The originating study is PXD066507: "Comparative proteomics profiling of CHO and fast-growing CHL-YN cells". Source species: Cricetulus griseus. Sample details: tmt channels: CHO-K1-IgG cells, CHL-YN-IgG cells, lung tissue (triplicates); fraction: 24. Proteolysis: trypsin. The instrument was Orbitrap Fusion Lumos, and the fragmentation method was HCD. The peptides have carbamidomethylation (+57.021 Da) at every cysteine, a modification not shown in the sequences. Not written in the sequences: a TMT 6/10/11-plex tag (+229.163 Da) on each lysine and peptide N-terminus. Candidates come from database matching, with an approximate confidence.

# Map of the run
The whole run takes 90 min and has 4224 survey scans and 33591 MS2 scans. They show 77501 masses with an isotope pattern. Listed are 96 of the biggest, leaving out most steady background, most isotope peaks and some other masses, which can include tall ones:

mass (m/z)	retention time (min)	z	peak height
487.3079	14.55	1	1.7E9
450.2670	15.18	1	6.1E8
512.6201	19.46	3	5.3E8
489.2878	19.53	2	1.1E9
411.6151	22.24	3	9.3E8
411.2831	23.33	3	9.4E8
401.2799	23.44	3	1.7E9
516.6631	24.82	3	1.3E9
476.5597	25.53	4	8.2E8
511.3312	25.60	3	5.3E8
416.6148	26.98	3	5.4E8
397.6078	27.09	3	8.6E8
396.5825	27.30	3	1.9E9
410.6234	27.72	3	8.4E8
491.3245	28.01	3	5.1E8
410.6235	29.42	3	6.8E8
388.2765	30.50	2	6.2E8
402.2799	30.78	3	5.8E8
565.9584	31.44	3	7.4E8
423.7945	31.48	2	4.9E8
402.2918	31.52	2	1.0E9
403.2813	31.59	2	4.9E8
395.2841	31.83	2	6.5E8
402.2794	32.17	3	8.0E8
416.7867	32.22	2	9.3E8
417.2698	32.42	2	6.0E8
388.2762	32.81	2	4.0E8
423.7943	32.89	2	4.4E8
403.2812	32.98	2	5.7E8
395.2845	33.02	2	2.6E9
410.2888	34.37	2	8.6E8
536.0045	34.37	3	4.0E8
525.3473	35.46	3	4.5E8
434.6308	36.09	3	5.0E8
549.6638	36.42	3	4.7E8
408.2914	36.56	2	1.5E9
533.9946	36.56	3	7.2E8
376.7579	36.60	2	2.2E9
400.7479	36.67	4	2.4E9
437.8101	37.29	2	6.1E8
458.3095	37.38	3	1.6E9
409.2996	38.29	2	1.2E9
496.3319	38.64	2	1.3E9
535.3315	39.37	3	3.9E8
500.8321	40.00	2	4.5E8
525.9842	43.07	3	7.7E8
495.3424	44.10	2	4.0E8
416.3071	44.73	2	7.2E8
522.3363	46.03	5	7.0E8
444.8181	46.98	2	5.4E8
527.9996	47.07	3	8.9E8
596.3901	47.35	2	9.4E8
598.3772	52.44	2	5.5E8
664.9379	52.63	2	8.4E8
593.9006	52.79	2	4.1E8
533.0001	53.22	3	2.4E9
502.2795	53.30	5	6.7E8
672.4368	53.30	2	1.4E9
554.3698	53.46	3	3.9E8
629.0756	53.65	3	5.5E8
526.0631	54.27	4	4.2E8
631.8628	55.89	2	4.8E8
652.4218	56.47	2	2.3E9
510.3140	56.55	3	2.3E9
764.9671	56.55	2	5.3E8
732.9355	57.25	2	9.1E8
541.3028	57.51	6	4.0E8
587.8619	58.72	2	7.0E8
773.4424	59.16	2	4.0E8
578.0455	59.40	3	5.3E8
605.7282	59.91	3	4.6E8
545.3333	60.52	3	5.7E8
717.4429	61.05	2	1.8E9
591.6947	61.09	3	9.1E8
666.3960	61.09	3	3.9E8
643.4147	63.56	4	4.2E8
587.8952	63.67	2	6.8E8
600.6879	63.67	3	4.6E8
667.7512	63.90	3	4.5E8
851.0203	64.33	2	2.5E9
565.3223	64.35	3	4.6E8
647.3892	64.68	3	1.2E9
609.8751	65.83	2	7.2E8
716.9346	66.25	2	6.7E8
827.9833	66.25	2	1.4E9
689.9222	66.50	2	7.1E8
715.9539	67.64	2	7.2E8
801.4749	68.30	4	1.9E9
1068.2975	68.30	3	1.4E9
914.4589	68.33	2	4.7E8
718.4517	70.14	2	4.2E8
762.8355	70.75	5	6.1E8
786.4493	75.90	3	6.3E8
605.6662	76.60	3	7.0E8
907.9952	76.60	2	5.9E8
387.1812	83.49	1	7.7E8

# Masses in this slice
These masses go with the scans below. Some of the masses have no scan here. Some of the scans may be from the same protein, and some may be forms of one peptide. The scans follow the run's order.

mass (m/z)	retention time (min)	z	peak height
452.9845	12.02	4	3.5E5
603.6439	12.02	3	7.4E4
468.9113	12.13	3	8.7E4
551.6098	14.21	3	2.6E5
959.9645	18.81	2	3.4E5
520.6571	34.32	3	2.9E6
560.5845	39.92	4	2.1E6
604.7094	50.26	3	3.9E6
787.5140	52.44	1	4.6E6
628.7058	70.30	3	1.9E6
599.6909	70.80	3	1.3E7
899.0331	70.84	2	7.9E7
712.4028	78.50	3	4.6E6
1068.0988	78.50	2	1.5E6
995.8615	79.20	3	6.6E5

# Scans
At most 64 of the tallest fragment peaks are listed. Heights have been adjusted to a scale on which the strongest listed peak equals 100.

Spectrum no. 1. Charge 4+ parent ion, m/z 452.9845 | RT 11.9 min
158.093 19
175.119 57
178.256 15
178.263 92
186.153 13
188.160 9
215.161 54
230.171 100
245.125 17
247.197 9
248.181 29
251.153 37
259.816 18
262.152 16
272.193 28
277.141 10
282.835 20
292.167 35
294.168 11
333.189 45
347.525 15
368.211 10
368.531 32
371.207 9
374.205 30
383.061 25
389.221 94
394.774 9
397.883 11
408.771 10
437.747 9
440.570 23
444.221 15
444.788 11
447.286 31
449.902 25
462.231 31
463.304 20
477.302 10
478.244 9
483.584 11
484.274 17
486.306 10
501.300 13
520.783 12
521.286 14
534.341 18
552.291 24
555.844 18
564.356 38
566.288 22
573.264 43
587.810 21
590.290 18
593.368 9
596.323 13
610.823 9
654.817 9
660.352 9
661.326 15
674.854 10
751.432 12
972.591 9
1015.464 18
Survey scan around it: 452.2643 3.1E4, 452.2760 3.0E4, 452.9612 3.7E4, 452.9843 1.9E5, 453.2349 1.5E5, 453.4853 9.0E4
Ion assignments:
m/z 175.119: y1
m/z 262.152: y2
m/z 333.189: y3
m/z 462.231: y4
m/z 590.290: y5
m/z 661.326: y6
m/z 1015.464: y9
m/z 654.817: y11++
m/z 501.300: b2
m/z 251.153: b2++
m/z 449.902: b9+++
m/z 158.093: y1-NH3
m/z 245.125: y2-NH3
m/z 444.221: y4-H2O
m/z 573.264: y5-NH3
m/z 484.274: b2-NH3
m/z 389.221: b4-NH3++
m/z 437.747: b5-NH3++
m/z 566.288: b7-NH3++
m/z 230.171: tag ion
First choice: RDHRPPCAQEASR (almost certain)
Protein: Large ribosomal subunit protein uL15 (H671_7g18222, A0A061I0Q8)

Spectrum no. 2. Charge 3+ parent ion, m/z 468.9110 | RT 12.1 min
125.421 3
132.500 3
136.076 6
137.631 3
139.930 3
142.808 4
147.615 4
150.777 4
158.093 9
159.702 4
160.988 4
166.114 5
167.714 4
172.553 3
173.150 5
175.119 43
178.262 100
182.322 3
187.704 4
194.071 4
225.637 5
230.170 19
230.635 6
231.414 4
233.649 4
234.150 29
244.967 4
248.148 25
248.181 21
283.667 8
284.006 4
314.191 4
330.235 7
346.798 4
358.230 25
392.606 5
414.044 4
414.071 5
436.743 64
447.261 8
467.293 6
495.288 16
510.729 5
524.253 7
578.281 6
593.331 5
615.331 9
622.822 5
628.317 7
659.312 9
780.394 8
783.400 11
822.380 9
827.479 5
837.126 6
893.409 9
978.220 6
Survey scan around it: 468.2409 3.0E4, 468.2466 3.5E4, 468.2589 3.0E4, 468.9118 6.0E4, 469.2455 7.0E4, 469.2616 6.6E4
Ion assignments:
m/z 175.119: y1
m/z 166.114: y2++
m/z 230.635: y3++
m/z 524.253: y8++
m/z 358.230: b1
m/z 495.288: b2
m/z 248.148: b2++
m/z 283.667: b3++
m/z 158.093: y1-NH3
m/z 314.191: y2-NH3
m/z 659.312: y5-NH3
m/z 822.380: y6-NH3
m/z 893.409: y7-NH3
m/z 330.235: a1
m/z 467.293: a2
m/z 136.076: immonium Y
m/z 230.170: tag ion
First choice: QHAYSEERR (almost certain)
Protein: Serine/threonine-protein kinase RIO3 (Riok3, A0A3L7I1R2)

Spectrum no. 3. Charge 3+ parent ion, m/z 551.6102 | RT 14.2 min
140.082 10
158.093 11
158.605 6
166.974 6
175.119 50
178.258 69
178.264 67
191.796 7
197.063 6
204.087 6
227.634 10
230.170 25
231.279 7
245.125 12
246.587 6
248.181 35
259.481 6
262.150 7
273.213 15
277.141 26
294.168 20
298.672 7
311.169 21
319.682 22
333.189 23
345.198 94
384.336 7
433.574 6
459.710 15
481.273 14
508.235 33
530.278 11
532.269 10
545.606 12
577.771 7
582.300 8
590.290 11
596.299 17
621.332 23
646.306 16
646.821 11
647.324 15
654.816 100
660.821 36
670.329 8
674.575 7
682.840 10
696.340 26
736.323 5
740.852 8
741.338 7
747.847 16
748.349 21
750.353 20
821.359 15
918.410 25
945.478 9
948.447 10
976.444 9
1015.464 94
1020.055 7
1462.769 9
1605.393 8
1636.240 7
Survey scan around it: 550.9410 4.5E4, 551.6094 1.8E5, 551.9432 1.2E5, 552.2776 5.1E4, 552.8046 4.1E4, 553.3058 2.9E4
Against scan 1, this peptide measures about 156.10 Da lighter. Shared peaks include scan 1's y1, y2, y3, y5, y9 and y11++. Shifted by that mass: scan 1's b2 to 345.198 (b1 here).
Ion assignments:
m/z 175.119: y1
m/z 262.150: y2
m/z 333.189: y3
m/z 590.290: y5
m/z 821.359: y7
m/z 918.410: y8
m/z 459.710: y8++
m/z 1015.464: y9
m/z 508.235: y9++
m/z 654.816: y11++
m/z 345.198: b1
m/z 319.682: b3++
m/z 532.269: b7++
m/z 596.299: b8++
m/z 660.821: b9++
m/z 696.340: b10++
m/z 158.093: y1-NH3
m/z 245.125: y2-NH3
m/z 577.771: y10-NH3++
m/z 646.306: y11-NH3++
m/z 621.332: b3-NH3
m/z 311.169: b3-NH3++
m/z 545.606: prec-H2O+++
m/z 294.168: internal-HR
m/z 230.170: tag ion
First choice: DHRPPCAQEASR (almost certain)
Protein: Large ribosomal subunit protein uL15 (H671_7g18222, A0A061I0Q8)

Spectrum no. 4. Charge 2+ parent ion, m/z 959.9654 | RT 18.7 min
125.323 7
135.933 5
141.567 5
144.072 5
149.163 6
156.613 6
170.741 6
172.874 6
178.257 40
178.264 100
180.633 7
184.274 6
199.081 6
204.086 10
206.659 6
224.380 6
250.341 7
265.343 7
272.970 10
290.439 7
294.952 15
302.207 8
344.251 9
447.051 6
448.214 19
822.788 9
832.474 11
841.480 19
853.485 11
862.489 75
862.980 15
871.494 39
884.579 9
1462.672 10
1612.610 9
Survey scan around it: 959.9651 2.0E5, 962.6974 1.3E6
Ion assignments: nothing assigned
First choice: none found

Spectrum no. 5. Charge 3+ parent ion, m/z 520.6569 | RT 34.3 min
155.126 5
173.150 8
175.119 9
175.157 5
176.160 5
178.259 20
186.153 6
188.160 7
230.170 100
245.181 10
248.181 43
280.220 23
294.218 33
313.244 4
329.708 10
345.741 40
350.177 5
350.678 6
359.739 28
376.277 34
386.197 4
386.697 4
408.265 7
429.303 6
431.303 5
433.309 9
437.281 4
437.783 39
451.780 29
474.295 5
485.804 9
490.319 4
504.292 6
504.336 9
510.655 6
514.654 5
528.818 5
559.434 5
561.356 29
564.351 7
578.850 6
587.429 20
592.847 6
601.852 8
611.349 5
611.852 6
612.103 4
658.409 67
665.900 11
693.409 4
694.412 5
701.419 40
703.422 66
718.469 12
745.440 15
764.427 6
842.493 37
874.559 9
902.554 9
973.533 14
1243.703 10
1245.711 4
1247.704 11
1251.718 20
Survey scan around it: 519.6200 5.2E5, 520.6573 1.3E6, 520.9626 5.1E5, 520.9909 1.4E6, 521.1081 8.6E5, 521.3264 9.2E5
Ion assignments:
m/z 376.277: y1
m/z 504.336: y2
m/z 561.356: y3
m/z 658.409: y4
m/z 329.708: y4++
m/z 745.440: y5
m/z 842.493: y6
m/z 973.533: y7
m/z 587.429: b1
m/z 294.218: b1++
m/z 718.469: b2
m/z 359.739: b2++
m/z 408.265: b3++
m/z 902.554: b4
m/z 451.780: b4++
m/z 528.818: b6++
m/z 592.847: b7++
m/z 559.434: a1
m/z 874.559: a4
m/z 514.654: prec-H2O+++
m/z 230.170: tag ion
First choice: KMPSPGQK (almost certain)
Protein: WD repeat-containing protein 43 (Wdr43, A0A8C2QNL9)

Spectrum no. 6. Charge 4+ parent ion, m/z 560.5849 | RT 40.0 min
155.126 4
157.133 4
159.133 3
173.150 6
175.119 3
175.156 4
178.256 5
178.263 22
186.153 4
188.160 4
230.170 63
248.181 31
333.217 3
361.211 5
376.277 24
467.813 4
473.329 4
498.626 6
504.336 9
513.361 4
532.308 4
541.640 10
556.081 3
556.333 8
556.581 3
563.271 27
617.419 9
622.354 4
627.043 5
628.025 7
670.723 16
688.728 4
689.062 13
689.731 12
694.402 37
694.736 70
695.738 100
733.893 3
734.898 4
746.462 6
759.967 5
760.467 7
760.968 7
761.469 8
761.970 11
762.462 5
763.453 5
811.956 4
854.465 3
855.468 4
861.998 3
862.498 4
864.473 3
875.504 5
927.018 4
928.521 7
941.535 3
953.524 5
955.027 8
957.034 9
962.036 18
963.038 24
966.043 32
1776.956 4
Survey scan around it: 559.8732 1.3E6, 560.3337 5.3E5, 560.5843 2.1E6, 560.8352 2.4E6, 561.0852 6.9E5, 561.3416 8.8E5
Ion assignments:
m/z 376.277: y1
m/z 504.336: y2
m/z 617.419: y3
m/z 746.462: y4
m/z 875.504: y5
m/z 627.043: y10+++
m/z 361.211: b1
m/z 563.271: b3
m/z 498.626: b7+++
m/z 811.956: b8++
m/z 541.640: b8+++
m/z 333.217: a1
m/z 556.081: prec-H2O++++
m/z 556.333: prec-NH3++++
m/z 230.170: tag ion
m/z 556.581: prec-NH3++++ 13C
First choice: MSDSKKEELQK (almost certain)
Protein: Endoplasmic reticulum resident protein 29 (Erp29, G3H284)

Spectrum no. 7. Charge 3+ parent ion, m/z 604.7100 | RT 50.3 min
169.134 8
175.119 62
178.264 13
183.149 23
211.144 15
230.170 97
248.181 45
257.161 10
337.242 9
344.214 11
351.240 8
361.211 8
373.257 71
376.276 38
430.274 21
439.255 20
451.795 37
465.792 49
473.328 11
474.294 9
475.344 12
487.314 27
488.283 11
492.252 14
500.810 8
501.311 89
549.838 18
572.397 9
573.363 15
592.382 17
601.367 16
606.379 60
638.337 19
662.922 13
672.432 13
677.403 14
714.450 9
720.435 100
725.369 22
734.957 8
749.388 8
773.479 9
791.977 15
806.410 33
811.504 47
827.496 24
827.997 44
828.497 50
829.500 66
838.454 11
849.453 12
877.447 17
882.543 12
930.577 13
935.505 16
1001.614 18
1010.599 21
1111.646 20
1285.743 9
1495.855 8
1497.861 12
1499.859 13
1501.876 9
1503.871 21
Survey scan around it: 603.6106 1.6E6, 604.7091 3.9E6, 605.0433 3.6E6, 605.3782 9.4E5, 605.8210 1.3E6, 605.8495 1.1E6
Ion assignments:
m/z 175.119: y1
m/z 373.257: y3
m/z 488.283: y4
m/z 601.367: y5
m/z 714.450: y6
m/z 811.504: y7
m/z 882.543: y8
m/z 1010.599: y10
m/z 1111.646: y11
m/z 734.957: y12++
m/z 344.214: b1
m/z 351.240: b2++
m/z 430.274: b4++
m/z 930.577: b5
m/z 465.792: b5++
m/z 1001.614: b6
m/z 501.311: b6++
m/z 549.838: b7++
m/z 606.379: b8++
m/z 662.922: b9++
m/z 720.435: b10++
m/z 257.161: y2-NH3
m/z 183.149: internal-PI-CO
m/z 211.144: internal-PI
m/z 439.255: internal-PIID
m/z 230.170: tag ion
First choice: NKTGAAPIIDVVR (almost certain)
Protein: a variant or close relative of Large ribosomal subunit protein uL15 (H671_7g18222, A0A061I0Q8)

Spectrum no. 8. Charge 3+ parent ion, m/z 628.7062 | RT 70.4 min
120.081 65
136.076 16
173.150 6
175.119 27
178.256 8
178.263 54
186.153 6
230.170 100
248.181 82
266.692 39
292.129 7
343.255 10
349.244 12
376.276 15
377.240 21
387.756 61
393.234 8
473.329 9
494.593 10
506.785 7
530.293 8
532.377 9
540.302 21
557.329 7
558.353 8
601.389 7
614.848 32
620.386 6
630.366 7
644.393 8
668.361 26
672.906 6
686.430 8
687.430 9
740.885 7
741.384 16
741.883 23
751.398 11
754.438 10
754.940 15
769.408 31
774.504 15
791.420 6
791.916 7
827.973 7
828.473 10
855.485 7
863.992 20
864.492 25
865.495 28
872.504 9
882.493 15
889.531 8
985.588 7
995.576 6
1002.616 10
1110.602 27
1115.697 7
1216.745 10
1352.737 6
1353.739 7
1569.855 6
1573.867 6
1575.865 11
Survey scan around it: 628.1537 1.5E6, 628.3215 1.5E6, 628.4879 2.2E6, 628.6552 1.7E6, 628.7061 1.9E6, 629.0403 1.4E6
Ion assignments:
m/z 175.119: y1
m/z 532.377: y2
m/z 266.692: y2++
m/z 774.504: y4
m/z 387.756: y4++
m/z 889.531: y5
m/z 1002.616: y6
m/z 1115.697: y7
m/z 558.353: y7++
m/z 1216.745: y8
m/z 672.906: y9++
m/z 754.438: y10++
m/z 377.240: b1
m/z 540.302: b2
m/z 668.361: b3
m/z 769.408: b4
m/z 882.493: b5
m/z 995.576: b6
m/z 1110.602: b7
m/z 1352.737: b9
m/z 644.393: y3-NH3
m/z 872.504: y5-NH3
m/z 985.588: y6-NH3
m/z 751.398: b4-H2O
m/z 349.244: a1
m/z 292.129: internal-YQ
m/z 120.081: immonium F
m/z 136.076: immonium Y
m/z 230.170: tag ion
m/z 754.940: y10++ 13C
m/z 1353.739: b9 13C
First choice: FYQTLLDLEKR (almost certain)
Protein: 3-keto-steroid reductase/17-beta-hydroxysteroid dehydrogenase 7 (Hsd17b7, A0A8C2LZB1)

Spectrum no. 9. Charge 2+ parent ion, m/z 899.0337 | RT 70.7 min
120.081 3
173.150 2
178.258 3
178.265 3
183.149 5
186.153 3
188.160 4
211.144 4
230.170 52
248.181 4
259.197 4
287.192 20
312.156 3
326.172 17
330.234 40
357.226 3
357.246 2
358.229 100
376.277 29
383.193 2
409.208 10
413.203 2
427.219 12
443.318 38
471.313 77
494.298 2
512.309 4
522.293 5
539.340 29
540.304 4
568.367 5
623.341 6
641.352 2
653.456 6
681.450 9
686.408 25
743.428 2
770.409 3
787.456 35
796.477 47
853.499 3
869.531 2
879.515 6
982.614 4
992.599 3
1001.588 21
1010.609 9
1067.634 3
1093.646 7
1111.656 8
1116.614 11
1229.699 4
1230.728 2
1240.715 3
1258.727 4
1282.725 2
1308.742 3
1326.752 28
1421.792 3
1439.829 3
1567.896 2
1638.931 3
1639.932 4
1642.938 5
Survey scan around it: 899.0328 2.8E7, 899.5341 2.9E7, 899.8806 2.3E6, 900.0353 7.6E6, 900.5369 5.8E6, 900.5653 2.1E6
Ion assignments:
m/z 376.277: y1
m/z 539.340: y2
m/z 686.408: y3
m/z 787.456: y4
m/z 1001.588: y6
m/z 1116.614: y7
m/z 1229.699: y8
m/z 1326.752: y9
m/z 1439.829: y10
m/z 287.192: b1
m/z 358.229: b2
m/z 471.313: b3
m/z 568.367: b4
m/z 681.450: b5
m/z 796.477: b6
m/z 1010.609: b8
m/z 1111.656: b9
m/z 1258.727: b10
m/z 1421.792: b11
m/z 1308.742: y9-H2O
m/z 879.515: b7-H2O
m/z 992.599: b8-H2O
m/z 1093.646: b9-H2O
m/z 1240.715: b10-H2O
m/z 259.197: a1
m/z 330.234: a2
m/z 443.318: a3
m/z 653.456: a5
m/z 982.614: a8
m/z 1230.728: a10
m/z 183.149: internal-LP-CO
m/z 211.144: internal-LP
m/z 326.172: internal-PLD
m/z 427.219: internal-PLDT
m/z 540.304: internal-PLDTI
m/z 641.352: internal-PLDTIT
m/z 120.081: immonium F
m/z 230.170: tag ion
First choice: GALPLDTITFYK (almost certain)
Protein: Endoplasmic reticulum resident protein 29 (Erp29, G3H284)

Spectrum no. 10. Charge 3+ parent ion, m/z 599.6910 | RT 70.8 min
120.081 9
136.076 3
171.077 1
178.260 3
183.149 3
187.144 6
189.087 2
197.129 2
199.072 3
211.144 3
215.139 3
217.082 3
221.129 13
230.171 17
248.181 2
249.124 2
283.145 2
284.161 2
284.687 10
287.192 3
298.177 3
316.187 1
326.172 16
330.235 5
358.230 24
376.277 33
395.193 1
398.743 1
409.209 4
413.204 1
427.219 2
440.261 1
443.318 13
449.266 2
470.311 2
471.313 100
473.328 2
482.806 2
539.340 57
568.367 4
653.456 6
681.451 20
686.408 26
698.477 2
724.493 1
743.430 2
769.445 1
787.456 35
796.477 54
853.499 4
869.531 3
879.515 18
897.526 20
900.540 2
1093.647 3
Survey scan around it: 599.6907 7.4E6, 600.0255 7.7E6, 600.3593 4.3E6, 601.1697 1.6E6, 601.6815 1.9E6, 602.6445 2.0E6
The same neutral mass as scan 9, at another charge and at about the same time. Recurring here: that scan's b3, b4, b5, b6, y1, y2, y3 and y4.
Ion assignments:
m/z 376.277: y1
m/z 539.340: y2
m/z 686.408: y3
m/z 787.456: y4
m/z 900.540: y5
m/z 287.192: b1
m/z 358.230: b2
m/z 471.313: b3
m/z 568.367: b4
m/z 681.451: b5
m/z 796.477: b6
m/z 897.526: b7
m/z 769.445: y4-H2O
m/z 879.515: b7-H2O
m/z 1093.647: b9-H2O
m/z 330.235: a2
m/z 443.318: a3
m/z 653.456: a5
m/z 869.531: a7
m/z 183.149: internal-LP-CO
m/z 187.144: internal-TI-CO
m/z 189.087: internal-DT-CO
m/z 197.129: internal-TI-H2O
m/z 199.072: internal-DT-H2O
m/z 211.144: internal-LP
m/z 215.139: internal-TI
m/z 217.082: internal-DT
m/z 221.129: internal-TF-CO
m/z 249.124: internal-TF
m/z 298.177: internal-TIT-H2O
m/z 316.187: internal-TIT
m/z 326.172: internal-PLD
m/z 427.219: internal-PLDT
m/z 120.081: immonium F
m/z 136.076: immonium Y
m/z 230.171: tag ion
First choice: GALPLDTITFYK (almost certain)
Protein: Endoplasmic reticulum resident protein 29 (Erp29, G3H284)

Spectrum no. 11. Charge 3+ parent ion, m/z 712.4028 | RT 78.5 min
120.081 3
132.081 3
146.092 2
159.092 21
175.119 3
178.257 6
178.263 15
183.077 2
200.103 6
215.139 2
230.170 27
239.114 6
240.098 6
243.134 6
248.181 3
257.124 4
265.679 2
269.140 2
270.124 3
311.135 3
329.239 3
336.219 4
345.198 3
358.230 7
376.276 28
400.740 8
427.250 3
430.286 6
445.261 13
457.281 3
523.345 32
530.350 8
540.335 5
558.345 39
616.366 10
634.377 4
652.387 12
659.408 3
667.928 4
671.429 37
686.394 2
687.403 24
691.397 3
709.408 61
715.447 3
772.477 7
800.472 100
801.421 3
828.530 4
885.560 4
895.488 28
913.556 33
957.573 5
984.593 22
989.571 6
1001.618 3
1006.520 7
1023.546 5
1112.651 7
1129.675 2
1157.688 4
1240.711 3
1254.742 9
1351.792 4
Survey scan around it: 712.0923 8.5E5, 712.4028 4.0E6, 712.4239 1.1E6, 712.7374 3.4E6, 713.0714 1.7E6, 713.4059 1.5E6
Ion assignments:
m/z 376.276: y1
m/z 523.345: y2
m/z 652.387: y3
m/z 709.408: y4
m/z 895.488: y5
m/z 1023.546: y6
m/z 358.230: b1
m/z 445.261: b2
m/z 558.345: b3
m/z 671.429: b4
m/z 800.472: b5
m/z 913.556: b6
m/z 984.593: b7
m/z 1112.651: b8
m/z 1240.711: b9
m/z 634.377: y3-H2O
m/z 691.397: y4-H2O
m/z 1006.520: y6-NH3
m/z 427.250: b2-H2O
m/z 540.335: b3-H2O
m/z 530.350: a3
m/z 772.477: a5
m/z 885.560: a6
m/z 200.103: internal-AQ
m/z 215.139: internal-IE-CO
m/z 243.134: internal-IE
m/z 257.124: internal-QQ
m/z 120.081: immonium F
m/z 159.092: immonium W
m/z 230.170: tag ion
First choice: QSIIELAQQWGEFK (almost certain)
Protein: Branched-chain-amino-acid aminotransferase (Bcat1, A0A8C2M2P4)

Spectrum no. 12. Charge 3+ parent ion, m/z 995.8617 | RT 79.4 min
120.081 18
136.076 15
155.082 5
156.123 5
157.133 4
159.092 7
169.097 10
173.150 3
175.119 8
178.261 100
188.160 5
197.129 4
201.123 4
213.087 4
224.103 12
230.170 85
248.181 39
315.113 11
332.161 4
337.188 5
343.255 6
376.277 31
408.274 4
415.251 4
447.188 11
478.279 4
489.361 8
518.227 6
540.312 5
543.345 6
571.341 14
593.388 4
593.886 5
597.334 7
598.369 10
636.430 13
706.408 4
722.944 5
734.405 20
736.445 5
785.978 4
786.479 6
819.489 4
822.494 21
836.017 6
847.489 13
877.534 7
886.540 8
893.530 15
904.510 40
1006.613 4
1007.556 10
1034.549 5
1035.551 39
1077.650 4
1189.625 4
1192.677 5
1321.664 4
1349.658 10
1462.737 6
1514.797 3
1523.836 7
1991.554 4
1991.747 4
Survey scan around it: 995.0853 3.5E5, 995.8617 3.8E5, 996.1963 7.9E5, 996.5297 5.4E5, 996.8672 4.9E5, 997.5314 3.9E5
Ion assignments:
m/z 376.277: y1
m/z 489.361: y2
m/z 636.430: y3
m/z 822.494: y5
m/z 893.530: y6
m/z 1006.613: y7
m/z 1077.650: y8
m/z 1192.677: y9
m/z 1523.836: y12
m/z 415.251: b2
m/z 571.341: b4
m/z 734.405: b5
m/z 847.489: b6
m/z 904.510: b7
m/z 1035.551: b8
m/z 1189.625: b10
m/z 1349.658: b11
m/z 1462.737: b12
m/z 543.345: a4
m/z 706.408: a5
m/z 819.489: a6
m/z 1007.556: a8
m/z 1321.664: a11
m/z 315.113: internal-PGC
m/z 332.161: internal-PAY
m/z 447.188: internal-PAYD
m/z 518.227: internal-PAYDA
m/z 120.081: immonium F
m/z 136.076: immonium Y
m/z 230.170: tag ion
First choice: GQGVYLGMPGCLPAYDALAGEFIK (almost certain)
Protein: Endoplasmic reticulum resident protein 29 (Erp29, G3H284)

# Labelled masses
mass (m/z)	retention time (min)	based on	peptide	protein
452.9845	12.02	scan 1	RDHRPPCAQEASR	Large ribosomal subunit protein uL15 (A0A061I0Q8)
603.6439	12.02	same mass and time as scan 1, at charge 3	RDHRPPCAQEASR	Large ribosomal subunit protein uL15 (A0A061I0Q8)
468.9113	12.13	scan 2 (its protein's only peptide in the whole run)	QHAYSEERR	Riok3 (rests on one peptide)
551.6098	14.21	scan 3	DHRPPCAQEASR	Large ribosomal subunit protein uL15 (A0A061I0Q8)
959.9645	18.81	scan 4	not assigned	-
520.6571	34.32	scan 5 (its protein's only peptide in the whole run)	KMPSPGQK	Wdr43 (rests on one peptide)
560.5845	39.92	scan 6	MSDSKKEELQK	Erp29
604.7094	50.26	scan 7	NKTGAAPIIDVVR	a variant or close relative of Large ribosomal subunit protein uL15 (A0A061I0Q8)
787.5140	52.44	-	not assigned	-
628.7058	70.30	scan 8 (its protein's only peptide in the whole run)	FYQTLLDLEKR	Hsd17b7 (rests on one peptide)
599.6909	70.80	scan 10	GALPLDTITFYK	Erp29
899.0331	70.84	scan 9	GALPLDTITFYK	Erp29
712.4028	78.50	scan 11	QSIIELAQQWGEFK	Bcat1
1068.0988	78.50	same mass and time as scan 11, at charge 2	QSIIELAQQWGEFK	Bcat1
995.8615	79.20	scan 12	GQGVYLGMPGCLPAYDALAGEFIK	Erp29

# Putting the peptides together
- Scans 1, 3 and 7: 3 peptides of Large ribosomal subunit protein uL15 (H671_7g18222, A0A061I0Q8) or of its close relatives.
- Scans 6, 9, 10 and 12: 3 peptides of Endoplasmic reticulum resident protein 29 (Erp29, G3H284). These scans cover residues 37-48, 147-170 and 232-242 of its 260 residues.